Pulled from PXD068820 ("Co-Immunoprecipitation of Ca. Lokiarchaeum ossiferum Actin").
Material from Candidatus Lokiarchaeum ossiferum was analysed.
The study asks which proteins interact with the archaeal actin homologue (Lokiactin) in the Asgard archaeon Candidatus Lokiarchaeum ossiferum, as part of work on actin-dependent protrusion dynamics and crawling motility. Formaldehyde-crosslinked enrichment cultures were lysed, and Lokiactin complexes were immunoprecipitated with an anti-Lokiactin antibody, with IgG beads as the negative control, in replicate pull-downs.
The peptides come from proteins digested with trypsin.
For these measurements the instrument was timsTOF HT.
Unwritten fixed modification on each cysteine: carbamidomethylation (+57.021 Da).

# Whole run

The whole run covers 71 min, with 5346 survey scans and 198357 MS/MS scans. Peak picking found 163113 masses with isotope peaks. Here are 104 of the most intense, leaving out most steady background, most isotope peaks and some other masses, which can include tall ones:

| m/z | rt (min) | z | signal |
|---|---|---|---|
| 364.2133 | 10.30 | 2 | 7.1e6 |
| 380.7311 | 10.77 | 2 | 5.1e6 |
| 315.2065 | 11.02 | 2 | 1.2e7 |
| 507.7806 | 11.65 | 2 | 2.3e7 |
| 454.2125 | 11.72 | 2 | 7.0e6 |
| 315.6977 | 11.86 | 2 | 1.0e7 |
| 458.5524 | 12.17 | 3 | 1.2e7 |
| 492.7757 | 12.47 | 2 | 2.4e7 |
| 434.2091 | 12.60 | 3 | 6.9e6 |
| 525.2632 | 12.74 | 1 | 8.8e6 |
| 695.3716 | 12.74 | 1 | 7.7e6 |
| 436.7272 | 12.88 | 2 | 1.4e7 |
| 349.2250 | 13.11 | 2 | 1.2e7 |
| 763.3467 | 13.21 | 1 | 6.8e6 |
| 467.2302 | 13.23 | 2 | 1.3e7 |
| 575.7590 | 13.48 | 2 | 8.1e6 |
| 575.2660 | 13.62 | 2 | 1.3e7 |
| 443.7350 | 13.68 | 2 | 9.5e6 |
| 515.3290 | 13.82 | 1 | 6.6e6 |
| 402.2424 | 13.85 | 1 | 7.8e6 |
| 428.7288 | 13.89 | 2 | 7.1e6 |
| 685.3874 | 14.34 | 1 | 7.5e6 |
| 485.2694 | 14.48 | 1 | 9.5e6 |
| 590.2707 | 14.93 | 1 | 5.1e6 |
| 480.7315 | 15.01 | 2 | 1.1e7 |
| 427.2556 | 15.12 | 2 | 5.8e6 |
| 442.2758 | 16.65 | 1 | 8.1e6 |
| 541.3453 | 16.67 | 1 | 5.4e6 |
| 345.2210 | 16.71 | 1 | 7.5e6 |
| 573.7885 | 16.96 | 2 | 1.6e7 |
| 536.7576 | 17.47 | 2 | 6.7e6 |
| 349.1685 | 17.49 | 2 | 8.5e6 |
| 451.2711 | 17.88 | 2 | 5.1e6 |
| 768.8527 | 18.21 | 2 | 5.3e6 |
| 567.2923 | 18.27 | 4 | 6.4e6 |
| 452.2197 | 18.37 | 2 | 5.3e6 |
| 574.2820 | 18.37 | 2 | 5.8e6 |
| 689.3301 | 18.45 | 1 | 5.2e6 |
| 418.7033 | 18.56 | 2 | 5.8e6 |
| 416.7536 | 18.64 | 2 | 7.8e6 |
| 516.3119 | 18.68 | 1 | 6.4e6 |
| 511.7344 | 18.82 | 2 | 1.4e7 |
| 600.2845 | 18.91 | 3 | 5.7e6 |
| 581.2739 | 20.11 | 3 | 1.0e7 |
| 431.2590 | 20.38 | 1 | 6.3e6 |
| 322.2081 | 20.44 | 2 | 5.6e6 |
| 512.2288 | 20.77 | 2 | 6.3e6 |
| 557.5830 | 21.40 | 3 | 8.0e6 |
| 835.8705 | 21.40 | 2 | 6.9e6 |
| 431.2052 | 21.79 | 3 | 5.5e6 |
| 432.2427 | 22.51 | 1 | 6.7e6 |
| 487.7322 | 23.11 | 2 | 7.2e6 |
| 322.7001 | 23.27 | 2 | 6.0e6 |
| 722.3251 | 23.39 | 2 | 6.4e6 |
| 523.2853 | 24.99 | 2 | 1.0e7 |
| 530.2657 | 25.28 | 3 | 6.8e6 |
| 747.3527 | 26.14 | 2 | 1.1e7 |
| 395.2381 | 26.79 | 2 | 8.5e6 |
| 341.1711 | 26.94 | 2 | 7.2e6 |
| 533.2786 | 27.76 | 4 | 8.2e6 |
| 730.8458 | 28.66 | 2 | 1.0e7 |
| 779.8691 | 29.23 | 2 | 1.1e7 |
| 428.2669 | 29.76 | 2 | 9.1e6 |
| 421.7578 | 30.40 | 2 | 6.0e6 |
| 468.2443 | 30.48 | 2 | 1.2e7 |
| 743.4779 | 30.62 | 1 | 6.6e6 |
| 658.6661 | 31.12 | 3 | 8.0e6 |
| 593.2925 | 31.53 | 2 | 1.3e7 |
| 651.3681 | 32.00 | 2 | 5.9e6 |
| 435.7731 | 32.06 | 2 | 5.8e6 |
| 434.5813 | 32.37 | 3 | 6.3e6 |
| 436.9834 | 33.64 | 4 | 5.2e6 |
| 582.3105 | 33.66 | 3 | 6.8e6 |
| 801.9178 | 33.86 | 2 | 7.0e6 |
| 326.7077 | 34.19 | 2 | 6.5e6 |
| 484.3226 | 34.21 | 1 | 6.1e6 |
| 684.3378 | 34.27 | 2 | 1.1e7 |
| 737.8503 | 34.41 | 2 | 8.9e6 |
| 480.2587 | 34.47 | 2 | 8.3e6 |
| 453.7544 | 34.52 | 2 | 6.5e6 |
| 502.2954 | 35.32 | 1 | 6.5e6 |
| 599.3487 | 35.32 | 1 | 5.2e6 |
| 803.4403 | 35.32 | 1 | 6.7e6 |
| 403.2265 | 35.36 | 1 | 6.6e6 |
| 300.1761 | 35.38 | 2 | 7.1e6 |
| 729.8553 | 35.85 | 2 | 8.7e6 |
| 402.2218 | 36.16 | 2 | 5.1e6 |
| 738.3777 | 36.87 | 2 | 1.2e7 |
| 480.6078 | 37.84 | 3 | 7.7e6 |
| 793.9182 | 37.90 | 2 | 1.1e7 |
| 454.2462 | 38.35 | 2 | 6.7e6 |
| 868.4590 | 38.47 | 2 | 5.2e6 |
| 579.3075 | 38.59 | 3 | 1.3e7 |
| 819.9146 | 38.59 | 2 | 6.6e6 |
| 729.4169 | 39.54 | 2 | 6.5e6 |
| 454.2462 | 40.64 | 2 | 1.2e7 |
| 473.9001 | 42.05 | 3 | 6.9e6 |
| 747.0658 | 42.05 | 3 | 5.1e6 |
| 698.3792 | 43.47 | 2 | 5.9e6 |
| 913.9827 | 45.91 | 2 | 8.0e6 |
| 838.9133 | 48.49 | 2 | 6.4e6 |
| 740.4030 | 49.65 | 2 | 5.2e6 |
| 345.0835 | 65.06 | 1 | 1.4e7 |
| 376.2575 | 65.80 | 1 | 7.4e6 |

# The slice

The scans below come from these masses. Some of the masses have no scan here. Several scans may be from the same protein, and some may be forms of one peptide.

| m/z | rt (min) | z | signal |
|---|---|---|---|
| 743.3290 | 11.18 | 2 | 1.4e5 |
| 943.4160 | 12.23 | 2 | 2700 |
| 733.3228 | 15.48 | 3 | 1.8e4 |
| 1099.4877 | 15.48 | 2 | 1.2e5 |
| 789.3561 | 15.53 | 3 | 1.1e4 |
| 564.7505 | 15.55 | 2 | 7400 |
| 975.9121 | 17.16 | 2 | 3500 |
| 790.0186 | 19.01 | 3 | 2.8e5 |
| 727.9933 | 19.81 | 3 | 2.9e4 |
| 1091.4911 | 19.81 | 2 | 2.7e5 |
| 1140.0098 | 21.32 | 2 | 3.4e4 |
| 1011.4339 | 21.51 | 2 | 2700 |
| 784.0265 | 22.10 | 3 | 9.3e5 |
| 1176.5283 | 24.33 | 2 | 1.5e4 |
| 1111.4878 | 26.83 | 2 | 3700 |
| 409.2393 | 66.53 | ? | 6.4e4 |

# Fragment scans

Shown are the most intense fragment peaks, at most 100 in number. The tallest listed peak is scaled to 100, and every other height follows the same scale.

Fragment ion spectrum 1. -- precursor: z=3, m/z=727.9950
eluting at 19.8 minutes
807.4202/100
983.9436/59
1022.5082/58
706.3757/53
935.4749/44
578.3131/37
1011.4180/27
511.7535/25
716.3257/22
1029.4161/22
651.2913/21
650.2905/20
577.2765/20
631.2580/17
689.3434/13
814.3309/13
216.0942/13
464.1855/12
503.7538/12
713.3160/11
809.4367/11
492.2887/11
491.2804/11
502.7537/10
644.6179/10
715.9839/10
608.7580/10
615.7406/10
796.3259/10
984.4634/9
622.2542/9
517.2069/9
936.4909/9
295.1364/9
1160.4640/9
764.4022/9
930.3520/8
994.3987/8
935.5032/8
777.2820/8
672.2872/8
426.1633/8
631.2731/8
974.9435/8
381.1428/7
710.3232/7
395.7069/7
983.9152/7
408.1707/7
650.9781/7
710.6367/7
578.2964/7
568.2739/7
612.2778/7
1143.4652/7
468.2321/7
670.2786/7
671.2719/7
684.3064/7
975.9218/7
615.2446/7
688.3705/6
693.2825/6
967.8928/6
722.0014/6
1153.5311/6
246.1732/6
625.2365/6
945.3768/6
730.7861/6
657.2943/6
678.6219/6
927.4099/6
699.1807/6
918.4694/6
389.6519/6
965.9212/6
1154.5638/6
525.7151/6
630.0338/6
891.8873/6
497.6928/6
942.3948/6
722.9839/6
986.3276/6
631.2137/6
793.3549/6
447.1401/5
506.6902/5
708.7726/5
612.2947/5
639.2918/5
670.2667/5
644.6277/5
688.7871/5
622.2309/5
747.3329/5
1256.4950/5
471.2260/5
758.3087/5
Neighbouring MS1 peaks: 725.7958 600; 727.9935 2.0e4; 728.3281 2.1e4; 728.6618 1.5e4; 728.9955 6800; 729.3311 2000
Rank 1: NTPASGANGDGSMSQTQSGSTVK
Conf.: almost certain
Close rivals: none
Protein: Protease 1 (P15636, Achromobacter lyticus), a common contaminant
Peak identities:
807.4202 y8
983.9436 y21^2
1022.5082 y10
706.3757 y7
935.4749 y9
578.3131 y6
1011.4180 b12-H2O
511.7535 y10^2
1029.4161 b12
577.2765 y11^2
689.3434 y7-NH3
216.0942 b2
713.3160 b8
491.2804 y5
502.7537 y10-H2O^2
295.1364 b3-H2O
1160.4640 b13
974.9435 y21-H2O^2
395.7069 y8-NH3^2
568.2739 y11-H2O^2
612.2778 y12-NH3^2
688.3705 y7-H2O
722.0014 prec-H2O^3
1153.5311 y11
918.4694 y9-NH3
942.3948 b11
471.2260 b5

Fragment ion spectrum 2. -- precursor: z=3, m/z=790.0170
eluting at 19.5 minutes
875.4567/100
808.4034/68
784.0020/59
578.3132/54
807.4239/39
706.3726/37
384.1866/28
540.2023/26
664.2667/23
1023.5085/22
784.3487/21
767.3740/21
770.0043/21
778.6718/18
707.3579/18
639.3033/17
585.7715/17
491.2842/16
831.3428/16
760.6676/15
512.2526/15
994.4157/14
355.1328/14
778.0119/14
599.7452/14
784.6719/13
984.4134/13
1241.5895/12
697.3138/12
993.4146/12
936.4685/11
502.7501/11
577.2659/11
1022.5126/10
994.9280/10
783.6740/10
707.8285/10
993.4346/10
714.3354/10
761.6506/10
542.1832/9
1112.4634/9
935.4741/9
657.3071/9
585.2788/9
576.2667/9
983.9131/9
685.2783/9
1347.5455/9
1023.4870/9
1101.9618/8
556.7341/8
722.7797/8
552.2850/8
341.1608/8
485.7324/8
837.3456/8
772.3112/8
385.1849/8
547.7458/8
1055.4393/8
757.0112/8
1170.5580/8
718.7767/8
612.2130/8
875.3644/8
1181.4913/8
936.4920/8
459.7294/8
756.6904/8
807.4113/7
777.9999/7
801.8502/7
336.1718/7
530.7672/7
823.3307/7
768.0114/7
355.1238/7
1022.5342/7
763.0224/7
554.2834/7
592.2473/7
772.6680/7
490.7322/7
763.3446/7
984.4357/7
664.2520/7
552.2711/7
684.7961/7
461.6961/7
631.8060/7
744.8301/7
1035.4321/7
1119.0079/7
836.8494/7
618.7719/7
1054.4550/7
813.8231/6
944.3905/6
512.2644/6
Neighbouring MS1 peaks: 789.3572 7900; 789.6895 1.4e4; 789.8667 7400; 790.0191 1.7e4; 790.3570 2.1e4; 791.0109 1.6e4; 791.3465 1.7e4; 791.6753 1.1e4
Rank 1: APNTPASGAN(+0.98)GDGSM(+15.99)SQTQSGSTVK via the M+1 peak
Conf.: more likely than not
Close rivals: APNTPASGAN(+0.98)GDGSM(+15.99)SQTQ(+0.98)SGSTVK (less likely)
Protein: Protease 1 (P15636, Achromobacter lyticus), a common contaminant
Peak identities under the best match:
784.0020 prec-NH3^3
578.3132 y6
807.4239 y8
706.3726 y7
384.1866 b4
1023.5085 y10 13C
767.3740 b9
639.3033 b7
491.2842 y5
984.4134 y21-NH3^2 13C
502.7501 y10-H2O^2
1022.5126 y10
783.6740 prec-H2O^3
935.4741 y9
657.3071 y13^2
585.2788 y11^2
576.2667 y11-H2O^2
983.9131 y21-NH3^2
1181.4913 b14-NH3
459.7294 y9-NH3^2
552.2711 b6
1054.4550 b12

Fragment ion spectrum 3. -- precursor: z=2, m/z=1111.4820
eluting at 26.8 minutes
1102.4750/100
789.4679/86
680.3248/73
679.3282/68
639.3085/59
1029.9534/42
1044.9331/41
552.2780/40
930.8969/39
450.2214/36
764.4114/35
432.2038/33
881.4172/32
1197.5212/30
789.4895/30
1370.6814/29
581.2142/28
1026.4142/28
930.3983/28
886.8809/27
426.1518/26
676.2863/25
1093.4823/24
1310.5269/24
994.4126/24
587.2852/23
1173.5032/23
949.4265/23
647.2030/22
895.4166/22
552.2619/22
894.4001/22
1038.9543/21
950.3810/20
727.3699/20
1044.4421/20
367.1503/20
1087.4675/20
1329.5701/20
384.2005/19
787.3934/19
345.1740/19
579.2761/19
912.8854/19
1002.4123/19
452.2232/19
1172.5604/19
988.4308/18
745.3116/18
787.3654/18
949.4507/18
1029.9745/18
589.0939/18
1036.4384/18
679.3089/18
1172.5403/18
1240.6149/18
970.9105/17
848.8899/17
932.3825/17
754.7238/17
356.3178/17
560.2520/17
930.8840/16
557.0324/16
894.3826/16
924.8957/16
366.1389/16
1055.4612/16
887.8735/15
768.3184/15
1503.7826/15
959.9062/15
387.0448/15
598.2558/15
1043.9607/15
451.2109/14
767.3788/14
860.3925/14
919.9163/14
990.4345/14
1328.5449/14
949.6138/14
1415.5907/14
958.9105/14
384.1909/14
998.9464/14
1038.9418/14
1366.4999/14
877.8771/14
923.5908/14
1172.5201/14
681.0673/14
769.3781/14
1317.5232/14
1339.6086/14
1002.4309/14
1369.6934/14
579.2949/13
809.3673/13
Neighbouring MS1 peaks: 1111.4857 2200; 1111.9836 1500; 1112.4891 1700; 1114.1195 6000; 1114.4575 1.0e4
Rank 1: APNTPASGANGDGSMSQTQSGSTV
Conf.: highly likely
Close rivals: none
Protein: Protease 1 (P15636, Achromobacter lyticus), a common contaminant
Peak identities:
1102.4750 prec-H2O^2
679.3282 y7
639.3085 b7
552.2780 b6
450.2214 y5
432.2038 y5-H2O
881.4172 b10
1197.5212 b14
1310.5269 b15-H2O
345.1740 y4-H2O
1036.4384 b12-NH3
679.3089 b8-NH3
767.3788 b9
1328.5449 b15
1415.5907 b16
384.1909 b4

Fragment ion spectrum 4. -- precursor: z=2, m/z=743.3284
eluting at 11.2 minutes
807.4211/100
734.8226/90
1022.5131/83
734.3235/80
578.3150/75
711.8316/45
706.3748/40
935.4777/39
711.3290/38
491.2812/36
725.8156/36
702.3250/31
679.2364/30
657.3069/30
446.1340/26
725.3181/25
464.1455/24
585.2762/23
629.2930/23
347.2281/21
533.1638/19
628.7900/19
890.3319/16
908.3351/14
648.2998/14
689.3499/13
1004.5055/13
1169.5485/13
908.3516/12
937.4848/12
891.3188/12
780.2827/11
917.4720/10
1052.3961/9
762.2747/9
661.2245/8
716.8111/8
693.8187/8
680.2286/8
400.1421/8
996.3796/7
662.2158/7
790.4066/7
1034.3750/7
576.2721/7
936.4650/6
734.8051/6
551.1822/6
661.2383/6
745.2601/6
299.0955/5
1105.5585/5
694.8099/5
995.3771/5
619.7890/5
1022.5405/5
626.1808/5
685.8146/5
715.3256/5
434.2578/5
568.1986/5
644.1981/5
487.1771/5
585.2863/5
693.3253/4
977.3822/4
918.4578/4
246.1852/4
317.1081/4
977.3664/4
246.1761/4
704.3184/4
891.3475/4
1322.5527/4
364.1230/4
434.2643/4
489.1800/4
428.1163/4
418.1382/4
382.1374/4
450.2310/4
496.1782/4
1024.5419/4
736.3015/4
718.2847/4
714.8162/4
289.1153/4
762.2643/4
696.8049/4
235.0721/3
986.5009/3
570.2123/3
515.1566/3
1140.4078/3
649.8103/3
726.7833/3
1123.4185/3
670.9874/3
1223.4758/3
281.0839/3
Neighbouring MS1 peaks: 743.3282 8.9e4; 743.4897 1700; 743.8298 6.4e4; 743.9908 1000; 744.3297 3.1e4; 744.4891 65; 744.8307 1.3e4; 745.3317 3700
Against scan 1, this peptide measures about 696.32 Da lighter. Shared peaks include scan 1's y5, y6, y7, y8, y9 and y10. Moved by the same mass: that scan's b13 to 464.1455 (b5 here).
Rank 1: GDGSM(+15.99)SQTQSGSTVK
Conf.: almost certain
Close rivals: none
Protein: Protease 1 (P15636, Achromobacter lyticus), a common contaminant
Peak identities:
807.4211 y8
734.8226 prec-NH3^2
1022.5131 y10
734.3235 prec-H2O^2
578.3150 y6
711.8316 prec-CH4SO^2 13C
706.3748 y7
935.4777 y9
711.3290 prec-CH4SO^2
491.2812 y5
679.2364 b7
657.3069 y13^2
446.1340 b5-H2O
464.1455 b5
585.2762 y11^2
629.2930 y12^2 13C
347.2281 y3
533.1638 b6-H2O
628.7900 y12^2
890.3319 b9-H2O
908.3351 b9
648.2998 y13-H2O^2
689.3499 y7-NH3
1004.5055 y10-H2O
1169.5485 y11
891.3188 b9-NH3
780.2827 b8
917.4720 y9-H2O
1052.3961 b11
762.2747 b8-H2O
661.2245 b7-H2O
662.2158 b7-NH3
790.4066 y8-NH3
1034.3750 b11-H2O
576.2721 y11-H2O^2
551.1822 b6
299.0955 b4-H2O
995.3771 b10
619.7890 y12-H2O^2
434.2578 y4
487.1771 b6-CH4SO
918.4578 y9-NH3
246.1852 y2
317.1081 b4
977.3664 b10-H2O
714.8162 y14^2
289.1153 a4

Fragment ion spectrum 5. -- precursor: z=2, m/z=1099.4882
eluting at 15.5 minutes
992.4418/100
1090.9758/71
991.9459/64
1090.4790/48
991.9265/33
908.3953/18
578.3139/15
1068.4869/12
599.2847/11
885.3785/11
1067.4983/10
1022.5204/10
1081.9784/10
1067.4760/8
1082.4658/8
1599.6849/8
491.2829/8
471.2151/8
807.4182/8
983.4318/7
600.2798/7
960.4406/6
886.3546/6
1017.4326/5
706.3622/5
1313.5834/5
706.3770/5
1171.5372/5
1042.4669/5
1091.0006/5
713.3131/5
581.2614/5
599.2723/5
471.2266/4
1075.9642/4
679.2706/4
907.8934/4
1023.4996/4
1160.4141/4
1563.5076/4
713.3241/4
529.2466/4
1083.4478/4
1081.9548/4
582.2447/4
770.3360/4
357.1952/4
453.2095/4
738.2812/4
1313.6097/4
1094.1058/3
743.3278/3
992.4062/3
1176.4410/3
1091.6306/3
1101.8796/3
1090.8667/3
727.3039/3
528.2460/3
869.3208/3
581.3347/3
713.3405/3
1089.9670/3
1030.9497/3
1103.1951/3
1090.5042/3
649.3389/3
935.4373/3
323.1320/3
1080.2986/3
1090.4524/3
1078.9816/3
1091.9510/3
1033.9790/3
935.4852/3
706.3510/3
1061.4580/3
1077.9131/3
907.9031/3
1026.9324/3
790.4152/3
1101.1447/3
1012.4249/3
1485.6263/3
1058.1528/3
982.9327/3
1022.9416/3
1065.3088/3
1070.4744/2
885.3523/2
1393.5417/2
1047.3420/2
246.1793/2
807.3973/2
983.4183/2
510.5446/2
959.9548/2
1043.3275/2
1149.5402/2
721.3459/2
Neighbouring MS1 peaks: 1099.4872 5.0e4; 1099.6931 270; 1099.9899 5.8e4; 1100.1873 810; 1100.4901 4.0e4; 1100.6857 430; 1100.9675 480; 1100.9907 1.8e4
Compared with scan 1, this peptide measures about 16.00 Da heavier. Recurring here: that scan's b5, b8, y5, y6, y7, y8, y9 and y10. Moved by the same mass, divided by the ion's charge: scan 1's b13 to 1176.4410, y21^2 to 991.9459.
Rank 1: NTPASGANGDGSM(+15.99)SQTQSGSTVK
Conf.: almost certain
Close rivals: none
Protein: Protease 1 (P15636, Achromobacter lyticus), a common contaminant
Peak identities:
992.4418 y21^2 13C
1090.9758 prec-NH3^2
991.9459 y21^2
1090.4790 prec-H2O^2
578.3139 y6
885.3785 b10
1022.5204 y10
1599.6849 y16
491.2829 y5
471.2151 b5
807.4182 y8
983.4318 y21-NH3^2
706.3770 y7
1042.4669 y22^2
581.2614 b7-H2O
599.2723 b7
907.8934 y19^2
713.3241 b8
582.2447 b7-NH3
770.3360 b9
453.2095 b5-H2O
1313.6097 y13
743.3278 y15^2
1176.4410 b13
528.2460 b6
935.4852 y9
1485.6263 y15
982.9327 y21-H2O^2
246.1793 y2

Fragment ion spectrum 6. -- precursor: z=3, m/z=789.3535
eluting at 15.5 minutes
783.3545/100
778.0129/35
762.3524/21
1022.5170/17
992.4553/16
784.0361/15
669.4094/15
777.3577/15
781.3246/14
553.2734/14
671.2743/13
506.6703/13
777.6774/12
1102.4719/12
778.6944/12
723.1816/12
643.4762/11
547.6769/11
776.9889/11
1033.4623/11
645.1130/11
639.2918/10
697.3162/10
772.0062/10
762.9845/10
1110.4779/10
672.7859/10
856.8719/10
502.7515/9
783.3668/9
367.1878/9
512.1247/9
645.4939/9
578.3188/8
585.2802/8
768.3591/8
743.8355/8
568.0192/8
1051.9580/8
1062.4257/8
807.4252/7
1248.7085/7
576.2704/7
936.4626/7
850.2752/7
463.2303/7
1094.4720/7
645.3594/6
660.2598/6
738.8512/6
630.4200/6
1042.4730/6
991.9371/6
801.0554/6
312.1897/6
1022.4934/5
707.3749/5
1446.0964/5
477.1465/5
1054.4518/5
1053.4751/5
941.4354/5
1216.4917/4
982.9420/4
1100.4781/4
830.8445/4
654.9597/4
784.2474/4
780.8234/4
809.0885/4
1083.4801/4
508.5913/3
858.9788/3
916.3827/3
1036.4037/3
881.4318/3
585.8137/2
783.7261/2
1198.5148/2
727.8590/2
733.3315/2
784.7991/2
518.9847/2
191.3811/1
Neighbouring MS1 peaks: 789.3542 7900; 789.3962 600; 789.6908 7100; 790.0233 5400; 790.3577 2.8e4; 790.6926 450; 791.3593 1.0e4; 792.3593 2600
Rank 1: unknown

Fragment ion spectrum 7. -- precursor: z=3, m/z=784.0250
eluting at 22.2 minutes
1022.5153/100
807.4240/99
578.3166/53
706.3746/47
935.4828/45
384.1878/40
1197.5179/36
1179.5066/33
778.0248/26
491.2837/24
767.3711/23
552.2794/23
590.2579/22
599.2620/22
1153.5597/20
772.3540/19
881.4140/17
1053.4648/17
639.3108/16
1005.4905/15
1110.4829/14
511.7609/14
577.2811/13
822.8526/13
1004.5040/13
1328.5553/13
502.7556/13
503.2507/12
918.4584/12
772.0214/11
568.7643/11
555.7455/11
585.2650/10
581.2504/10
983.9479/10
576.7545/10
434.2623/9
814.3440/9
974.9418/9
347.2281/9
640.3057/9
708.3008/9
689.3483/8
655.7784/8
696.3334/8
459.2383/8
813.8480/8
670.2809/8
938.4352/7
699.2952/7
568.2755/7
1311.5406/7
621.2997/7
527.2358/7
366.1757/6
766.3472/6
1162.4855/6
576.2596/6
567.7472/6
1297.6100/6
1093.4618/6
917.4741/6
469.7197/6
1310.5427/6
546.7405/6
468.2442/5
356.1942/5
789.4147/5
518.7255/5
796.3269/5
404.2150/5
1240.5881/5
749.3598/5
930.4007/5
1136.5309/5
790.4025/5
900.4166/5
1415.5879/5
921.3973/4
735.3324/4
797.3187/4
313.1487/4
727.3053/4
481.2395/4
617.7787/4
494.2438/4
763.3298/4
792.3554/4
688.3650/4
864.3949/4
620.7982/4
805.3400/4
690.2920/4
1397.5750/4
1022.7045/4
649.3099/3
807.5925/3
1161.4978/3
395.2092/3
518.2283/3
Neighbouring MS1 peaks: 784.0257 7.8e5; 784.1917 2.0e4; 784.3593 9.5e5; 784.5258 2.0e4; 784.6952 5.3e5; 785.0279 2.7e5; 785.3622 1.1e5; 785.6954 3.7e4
Against scan 3, this peptide measures about 128.10 Da heavier. The peaks in common include that scan's b4, b6, b7, b9, b10, b14, b15 and b16. Moved by the same mass: that scan's y5 to 578.3166 (y6 here), y7 to 807.4240 (y8 here).
Rank 1: APNTPASGANGDGSMSQTQSGSTVK
Conf.: almost certain
Close rivals: none
Protein: Protease 1 (P15636, Achromobacter lyticus), a common contaminant
Peak identities:
1022.5153 y10
807.4240 y8
578.3166 y6
706.3746 y7
935.4828 y9
384.1878 b4
1197.5179 b14
1179.5066 b14-H2O
778.0248 prec-H2O^3
491.2837 y5
767.3711 b9
552.2794 b6
1153.5597 y11
881.4140 b10
1053.4648 b12
639.3108 b7
1005.4905 y10-NH3
1110.4829 b13
511.7609 y10^2
577.2811 y11^2
1004.5040 y10-H2O
1328.5553 b15
502.7556 y10-H2O^2
503.2507 y10-NH3^2
918.4584 y9-NH3
568.7643 y11-NH3^2
983.9479 y21^2
434.2623 y4
974.9418 y21-H2O^2
347.2281 y3
640.3057 y13-H2O^2
689.3483 y7-NH3
696.3334 b8
459.2383 y9-H2O^2
938.4352 b11
568.2755 y11-H2O^2
1311.5406 b15-NH3
621.2997 b7-H2O
366.1757 b4-H2O
1297.6100 y13
1093.4618 b13-NH3
917.4741 y9-H2O
1310.5427 b15-H2O
468.2442 y9^2
356.1942 a4
789.4147 y8-H2O
404.2150 y8^2
1240.5881 y12
749.3598 b9-H2O
1136.5309 y11-NH3
790.4025 y8-NH3
1415.5879 b16
735.3324 y15^2
481.2395 b5
792.3554 y16^2
688.3650 y7-H2O
864.3949 b10-NH3
620.7982 y12^2
1397.5750 b16-H2O
649.3099 y13^2
395.2092 y8-H2O^2

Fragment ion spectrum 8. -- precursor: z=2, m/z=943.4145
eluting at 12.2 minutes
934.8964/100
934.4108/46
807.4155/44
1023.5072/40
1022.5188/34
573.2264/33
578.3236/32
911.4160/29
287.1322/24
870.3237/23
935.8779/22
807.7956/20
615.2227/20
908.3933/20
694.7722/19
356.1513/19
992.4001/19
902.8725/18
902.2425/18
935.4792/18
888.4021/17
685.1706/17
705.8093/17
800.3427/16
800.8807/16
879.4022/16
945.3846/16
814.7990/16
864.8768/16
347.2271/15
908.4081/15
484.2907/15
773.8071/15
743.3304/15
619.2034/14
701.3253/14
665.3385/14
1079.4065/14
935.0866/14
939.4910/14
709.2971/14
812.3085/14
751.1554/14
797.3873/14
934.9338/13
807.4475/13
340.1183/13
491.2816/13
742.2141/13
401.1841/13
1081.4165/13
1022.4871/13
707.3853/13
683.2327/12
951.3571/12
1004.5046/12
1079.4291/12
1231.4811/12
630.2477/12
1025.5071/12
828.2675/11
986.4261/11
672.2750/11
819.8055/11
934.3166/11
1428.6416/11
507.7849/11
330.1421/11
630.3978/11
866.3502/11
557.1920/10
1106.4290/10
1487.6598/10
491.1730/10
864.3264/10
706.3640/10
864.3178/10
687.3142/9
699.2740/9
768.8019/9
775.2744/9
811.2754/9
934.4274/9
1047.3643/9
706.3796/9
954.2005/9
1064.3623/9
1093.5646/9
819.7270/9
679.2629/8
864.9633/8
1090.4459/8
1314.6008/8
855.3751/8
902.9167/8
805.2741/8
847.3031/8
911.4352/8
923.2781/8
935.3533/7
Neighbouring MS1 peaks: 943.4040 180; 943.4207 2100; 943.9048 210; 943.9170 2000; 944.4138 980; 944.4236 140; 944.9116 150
Relative to scan 5, the neutral mass is about 312.15 Da lighter. Shared peaks include scan 5's y5, y6, y7, y8, y9, y10 and y15^2. Shifted by that mass: scan 5's b7 to 287.1322 (b4 here), b8 to 401.1841 (b5 here), b10 to 573.2264 (b7 here).
Rank 1: ASGANGDGSM(+15.99)SQTQSGSTVK
Conf.: almost certain
Close rivals: none
Protein: Protease 1 (P15636, Achromobacter lyticus), a common contaminant
Peak identities:
934.8964 prec-NH3^2
934.4108 prec-H2O^2
807.4155 y8
1022.5188 y10
573.2264 b7
578.3236 y6
911.4160 prec-CH4SO^2
287.1322 b4
935.4792 y9
705.8093 y14-H2O^2
800.3427 y16^2
347.2271 y3
743.3304 y15^2
1079.4065 b12
491.2816 y5
401.1841 b5
951.3571 b11
1004.5046 y10-H2O
630.2477 b8
934.3166 b11-NH3
1428.6416 y14
330.1421 internal SGAN
864.3178 b10
699.2740 b9-H2O
706.3796 y7
855.3751 y18-H2O^2
847.3031 b10-NH3

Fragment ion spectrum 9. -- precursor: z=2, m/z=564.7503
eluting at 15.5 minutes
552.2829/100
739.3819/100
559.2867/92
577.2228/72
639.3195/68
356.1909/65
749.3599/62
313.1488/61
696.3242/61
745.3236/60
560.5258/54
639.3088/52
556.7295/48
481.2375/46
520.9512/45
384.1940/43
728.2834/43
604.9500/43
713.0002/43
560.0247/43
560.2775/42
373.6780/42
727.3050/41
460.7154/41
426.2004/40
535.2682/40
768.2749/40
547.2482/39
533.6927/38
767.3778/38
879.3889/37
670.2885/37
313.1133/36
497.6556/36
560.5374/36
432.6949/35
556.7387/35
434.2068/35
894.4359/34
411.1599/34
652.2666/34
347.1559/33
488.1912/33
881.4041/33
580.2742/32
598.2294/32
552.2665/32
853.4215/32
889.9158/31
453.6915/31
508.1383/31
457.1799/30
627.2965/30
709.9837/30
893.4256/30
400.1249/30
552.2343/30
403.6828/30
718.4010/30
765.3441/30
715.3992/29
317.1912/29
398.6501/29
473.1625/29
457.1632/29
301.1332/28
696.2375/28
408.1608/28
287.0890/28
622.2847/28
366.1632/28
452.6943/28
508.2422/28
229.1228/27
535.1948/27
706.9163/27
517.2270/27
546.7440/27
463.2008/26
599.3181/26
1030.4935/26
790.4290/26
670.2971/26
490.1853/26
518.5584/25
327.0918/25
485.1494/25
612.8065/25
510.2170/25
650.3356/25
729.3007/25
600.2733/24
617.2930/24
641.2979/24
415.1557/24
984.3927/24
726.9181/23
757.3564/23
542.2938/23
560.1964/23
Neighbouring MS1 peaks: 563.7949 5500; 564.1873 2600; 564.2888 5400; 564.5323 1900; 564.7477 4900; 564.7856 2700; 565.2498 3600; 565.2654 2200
Compared with scan 3, the neutral mass is about 1093.46 Da lighter. Shared peaks include scan 3's b4, b6, b7, b9 and b10.
Rank 1: APNTPASGANGDG
Conf.: almost certain
Close rivals: none
Protein: Protease 1 (P15636, Achromobacter lyticus), a common contaminant
Peak identities:
552.2829 b6
577.2228 y7
356.1909 a4
749.3599 b9-H2O
313.1488 internal PNT
696.3242 b8
745.3236 y9
639.3088 b7
481.2375 b5
384.1940 b4
728.2834 y9-NH3
727.3050 y9-H2O
767.3778 b9
881.4041 b10
853.4215 a10
473.1625 y6-NH3
622.2847 b7-NH3
490.1853 y6
415.1557 y5-H2O
560.1964 y7-NH3

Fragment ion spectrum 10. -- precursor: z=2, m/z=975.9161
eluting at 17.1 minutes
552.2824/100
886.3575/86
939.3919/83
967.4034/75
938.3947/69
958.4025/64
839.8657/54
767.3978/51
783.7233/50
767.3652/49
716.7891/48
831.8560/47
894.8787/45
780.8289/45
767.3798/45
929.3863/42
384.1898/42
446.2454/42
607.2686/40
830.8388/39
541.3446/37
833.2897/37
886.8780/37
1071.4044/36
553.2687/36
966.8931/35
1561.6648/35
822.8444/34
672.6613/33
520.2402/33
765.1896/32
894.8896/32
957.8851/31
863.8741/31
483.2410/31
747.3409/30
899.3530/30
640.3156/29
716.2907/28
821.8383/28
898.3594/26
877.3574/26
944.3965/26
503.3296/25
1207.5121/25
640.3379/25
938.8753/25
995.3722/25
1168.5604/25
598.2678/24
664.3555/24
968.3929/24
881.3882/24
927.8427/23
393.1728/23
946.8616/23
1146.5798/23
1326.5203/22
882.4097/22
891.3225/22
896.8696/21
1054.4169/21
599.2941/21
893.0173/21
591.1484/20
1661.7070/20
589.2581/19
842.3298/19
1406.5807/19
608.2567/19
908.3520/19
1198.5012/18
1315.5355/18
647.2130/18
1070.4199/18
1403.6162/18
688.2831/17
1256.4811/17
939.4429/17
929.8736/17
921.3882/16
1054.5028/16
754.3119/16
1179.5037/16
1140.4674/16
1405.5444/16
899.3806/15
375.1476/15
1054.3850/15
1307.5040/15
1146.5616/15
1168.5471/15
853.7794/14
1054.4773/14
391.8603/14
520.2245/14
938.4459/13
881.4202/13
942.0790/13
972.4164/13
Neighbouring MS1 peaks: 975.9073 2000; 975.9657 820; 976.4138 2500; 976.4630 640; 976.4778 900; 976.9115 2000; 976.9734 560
Relative to scan 3, this peptide measures about 271.13 Da lighter. Shared peaks include scan 3's b4, b6, b9 and b10.
Rank 1: APNTPASGANGDGSM(+15.99)SQTQSG
Conf.: highly likely
Close rivals: none
Protein: Protease 1 (P15636, Achromobacter lyticus), a common contaminant
Peak identities:
552.2824 b6
967.4034 prec-NH3^2
767.3652 b9
384.1898 b4
607.2686 y6
966.8931 prec-H2O^2
520.2402 y5
898.3594 y9
995.3722 y10-H2O
1326.5203 b15-H2O
589.2581 y6-H2O
1406.5807 y16-CH4SO
1070.4199 y11
754.3119 y7
1179.5037 b14-H2O
375.1476 y4-NH3
938.4459 b11
881.4202 b10

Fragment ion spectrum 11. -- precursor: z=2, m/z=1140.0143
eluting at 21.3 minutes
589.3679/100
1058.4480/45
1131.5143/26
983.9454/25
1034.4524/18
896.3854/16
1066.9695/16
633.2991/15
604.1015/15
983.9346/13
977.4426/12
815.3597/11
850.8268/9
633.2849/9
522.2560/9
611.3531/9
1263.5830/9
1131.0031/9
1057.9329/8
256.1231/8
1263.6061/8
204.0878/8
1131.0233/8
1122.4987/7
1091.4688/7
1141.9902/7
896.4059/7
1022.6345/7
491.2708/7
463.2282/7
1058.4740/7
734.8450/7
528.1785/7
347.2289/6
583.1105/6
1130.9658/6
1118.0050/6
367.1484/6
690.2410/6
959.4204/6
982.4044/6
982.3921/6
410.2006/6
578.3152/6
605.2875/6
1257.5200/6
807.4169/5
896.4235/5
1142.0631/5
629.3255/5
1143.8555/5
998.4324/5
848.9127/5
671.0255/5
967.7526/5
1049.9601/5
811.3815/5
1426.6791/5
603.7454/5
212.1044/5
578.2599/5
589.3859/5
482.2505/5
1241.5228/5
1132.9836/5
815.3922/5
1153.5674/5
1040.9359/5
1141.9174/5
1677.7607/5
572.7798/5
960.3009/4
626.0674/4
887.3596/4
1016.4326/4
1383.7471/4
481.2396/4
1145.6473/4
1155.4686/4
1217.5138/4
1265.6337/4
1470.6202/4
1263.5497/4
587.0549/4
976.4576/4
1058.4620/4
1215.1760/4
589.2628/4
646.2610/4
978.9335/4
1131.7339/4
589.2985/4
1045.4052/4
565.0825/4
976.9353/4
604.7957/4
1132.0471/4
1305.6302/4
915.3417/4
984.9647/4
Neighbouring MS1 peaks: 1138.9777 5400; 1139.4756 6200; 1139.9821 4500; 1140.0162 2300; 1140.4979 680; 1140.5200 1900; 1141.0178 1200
Against scan 7, this peptide measures about 71.04 Da lighter. Recurring here: that scan's y3, y6, y8, y11 and y21^2. Shifted by that mass: scan 7's b5 to 410.2006 (b4 here), b6 to 481.2396 (b5 here), b12 to 982.4044 (b11 here), b15 to 1257.5200 (b14 here).
Rank 1: PNTPASGANGDGSMSQTQSGSTVK
Conf.: highly likely
Close rivals: none
Protein: Protease 1 (P15636, Achromobacter lyticus), a common contaminant
Peak identities:
1131.5143 prec-NH3^2
983.9454 y21^2
1034.4524 y22^2
1131.0031 prec-H2O^2
1091.4688 y23^2
463.2282 b5-H2O
347.2289 y3
982.4044 b11
410.2006 b4
578.3152 y6
1257.5200 b14
807.4169 y8
212.1044 b2
1153.5674 y11
481.2396 b5

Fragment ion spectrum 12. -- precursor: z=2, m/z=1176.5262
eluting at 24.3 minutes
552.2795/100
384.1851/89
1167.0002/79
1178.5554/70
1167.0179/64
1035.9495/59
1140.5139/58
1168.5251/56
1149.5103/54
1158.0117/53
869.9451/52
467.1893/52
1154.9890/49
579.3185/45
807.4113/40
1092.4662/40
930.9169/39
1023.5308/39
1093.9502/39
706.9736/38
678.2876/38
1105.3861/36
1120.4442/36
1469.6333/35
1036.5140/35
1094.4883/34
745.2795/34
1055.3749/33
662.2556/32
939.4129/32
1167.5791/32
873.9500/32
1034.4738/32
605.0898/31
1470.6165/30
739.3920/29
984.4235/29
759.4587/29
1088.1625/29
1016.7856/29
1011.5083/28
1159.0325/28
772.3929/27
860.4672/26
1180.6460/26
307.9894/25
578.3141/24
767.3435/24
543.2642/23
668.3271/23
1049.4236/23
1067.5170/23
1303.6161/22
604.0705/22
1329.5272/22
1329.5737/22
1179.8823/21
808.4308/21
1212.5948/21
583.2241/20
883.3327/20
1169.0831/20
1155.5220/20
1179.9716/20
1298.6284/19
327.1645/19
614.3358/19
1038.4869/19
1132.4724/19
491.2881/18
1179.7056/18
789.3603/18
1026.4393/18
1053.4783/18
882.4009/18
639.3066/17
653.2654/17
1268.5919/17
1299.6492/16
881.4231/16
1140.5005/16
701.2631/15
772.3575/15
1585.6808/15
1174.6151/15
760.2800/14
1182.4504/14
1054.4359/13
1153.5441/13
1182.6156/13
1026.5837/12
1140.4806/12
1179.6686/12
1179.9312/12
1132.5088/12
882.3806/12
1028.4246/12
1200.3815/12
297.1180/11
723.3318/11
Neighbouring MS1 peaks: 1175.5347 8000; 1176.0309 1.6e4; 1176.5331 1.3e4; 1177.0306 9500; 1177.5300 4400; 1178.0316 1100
Rank 1: APNTPASGAN(+0.98)GDGSMSQTQSGSTVK via the M+1 peak
Conf.: highly likely
Close rivals: none
Protein: Protease 1 (P15636, Achromobacter lyticus), a common contaminant
Peak identities:
552.2795 b6
384.1851 b4
1167.0179 prec-H2O^2
579.3185 y6 13C
807.4113 y8
1469.6333 y15
939.4129 b11
984.4235 y21^2
578.3141 y6
1329.5272 b15
491.2881 y5
1026.4393 y22-NH3^2
882.4009 b10
639.3066 b7
1140.5005 y24^2
1054.4359 b12
1153.5441 y11

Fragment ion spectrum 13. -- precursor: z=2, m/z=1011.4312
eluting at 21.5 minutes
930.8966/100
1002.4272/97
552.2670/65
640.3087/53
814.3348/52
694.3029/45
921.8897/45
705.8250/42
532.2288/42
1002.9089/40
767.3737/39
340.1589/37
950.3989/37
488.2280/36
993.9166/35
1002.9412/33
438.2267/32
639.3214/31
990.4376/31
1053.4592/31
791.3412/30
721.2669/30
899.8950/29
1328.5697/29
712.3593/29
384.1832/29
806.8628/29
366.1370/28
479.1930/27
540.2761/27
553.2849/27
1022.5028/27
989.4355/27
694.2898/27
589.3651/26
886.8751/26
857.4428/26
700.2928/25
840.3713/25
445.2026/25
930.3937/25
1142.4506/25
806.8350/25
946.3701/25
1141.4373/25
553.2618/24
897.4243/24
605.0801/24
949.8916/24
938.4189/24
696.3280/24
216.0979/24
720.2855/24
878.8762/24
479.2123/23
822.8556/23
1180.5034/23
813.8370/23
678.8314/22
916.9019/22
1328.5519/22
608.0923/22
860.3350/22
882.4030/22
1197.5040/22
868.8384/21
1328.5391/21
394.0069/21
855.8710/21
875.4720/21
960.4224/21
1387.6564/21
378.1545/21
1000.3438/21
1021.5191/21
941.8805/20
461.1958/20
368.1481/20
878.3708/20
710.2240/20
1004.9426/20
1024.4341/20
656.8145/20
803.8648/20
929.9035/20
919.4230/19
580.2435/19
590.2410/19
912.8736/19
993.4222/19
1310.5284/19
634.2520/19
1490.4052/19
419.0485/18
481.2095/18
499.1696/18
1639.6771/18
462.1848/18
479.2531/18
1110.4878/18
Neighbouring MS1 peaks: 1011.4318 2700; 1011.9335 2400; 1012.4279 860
Compared with scan 3, this peptide measures about 200.10 Da lighter. Shared peaks include scan 3's b4, b6, b7, b9, b14 and b15.
Rank 1: APNTPASGANGDGSMSQTQSGS
Conf.: almost certain
Close rivals: none
Protein: Protease 1 (P15636, Achromobacter lyticus), a common contaminant
Peak identities:
1002.4272 prec-H2O^2
552.2670 b6
694.3029 y7
1002.9089 prec-NH3^2
767.3737 b9
639.3214 b7
1053.4592 b12
384.1832 b4
445.2026 internal SQTQ
1142.4506 y12 13C
1141.4373 y12
938.4189 b11
696.3280 b8
216.0979 internal ASG
479.2123 y5
1180.5034 b14-NH3
1328.5519 b15
1197.5040 b14
378.1545 y4
461.1958 y5-H2O
590.2410 y6-NH3
1310.5284 b15-H2O
462.1848 y5-NH3
1110.4878 b13

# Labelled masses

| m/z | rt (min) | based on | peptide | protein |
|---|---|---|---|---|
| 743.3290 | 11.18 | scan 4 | GDGSM(+15.99)SQTQSGSTVK | Protease 1 (P15636) of Achromobacter lyticus, a contaminant |
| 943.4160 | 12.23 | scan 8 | ASGANGDGSM(+15.99)SQTQSGSTVK | Protease 1 (P15636) of Achromobacter lyticus, a contaminant |
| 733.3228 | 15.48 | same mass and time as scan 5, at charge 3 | NTPASGANGDGSM(+15.99)SQTQSGSTVK | Protease 1 (P15636) of Achromobacter lyticus, a contaminant |
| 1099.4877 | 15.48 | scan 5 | NTPASGANGDGSM(+15.99)SQTQSGSTVK | Protease 1 (P15636) of Achromobacter lyticus, a contaminant |
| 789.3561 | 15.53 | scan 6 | unknown | - |
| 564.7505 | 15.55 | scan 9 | APNTPASGANGDG | Protease 1 (P15636) of Achromobacter lyticus, a contaminant |
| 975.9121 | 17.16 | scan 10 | APNTPASGANGDGSM(+15.99)SQTQSG | Protease 1 (P15636) of Achromobacter lyticus, a contaminant |
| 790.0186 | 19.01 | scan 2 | APNTPASGAN(+0.98)GDGSM(+15.99)SQTQSGSTVK via the M+1 peak (uncertain) | Protease 1 (P15636) of Achromobacter lyticus, a contaminant |
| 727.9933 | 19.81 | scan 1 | NTPASGANGDGSMSQTQSGSTVK | Protease 1 (P15636) of Achromobacter lyticus, a contaminant |
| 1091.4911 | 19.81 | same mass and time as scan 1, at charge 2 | NTPASGANGDGSMSQTQSGSTVK | Protease 1 (P15636) of Achromobacter lyticus, a contaminant |
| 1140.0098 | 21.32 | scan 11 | PNTPASGANGDGSMSQTQSGSTVK | Protease 1 (P15636) of Achromobacter lyticus, a contaminant |
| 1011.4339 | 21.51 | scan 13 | APNTPASGANGDGSMSQTQSGS | Protease 1 (P15636) of Achromobacter lyticus, a contaminant |
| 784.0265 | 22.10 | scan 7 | APNTPASGANGDGSMSQTQSGSTVK | Protease 1 (P15636) of Achromobacter lyticus, a contaminant |
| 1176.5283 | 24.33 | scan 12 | APNTPASGAN(+0.98)GDGSMSQTQSGSTVK via the M+1 peak | Protease 1 (P15636) of Achromobacter lyticus, a contaminant |
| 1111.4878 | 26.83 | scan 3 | APNTPASGANGDGSMSQTQSGSTV | Protease 1 (P15636) of Achromobacter lyticus, a contaminant |
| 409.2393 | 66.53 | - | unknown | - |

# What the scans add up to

- Scans 1, 2, 3, 4, 5, 7, 8, 9, 10, 11, 12 and 13: 9 peptides of Protease 1 (P15636, Achromobacter lyticus), a common contaminant. These scans cover residues 287-311 of its 653 residues.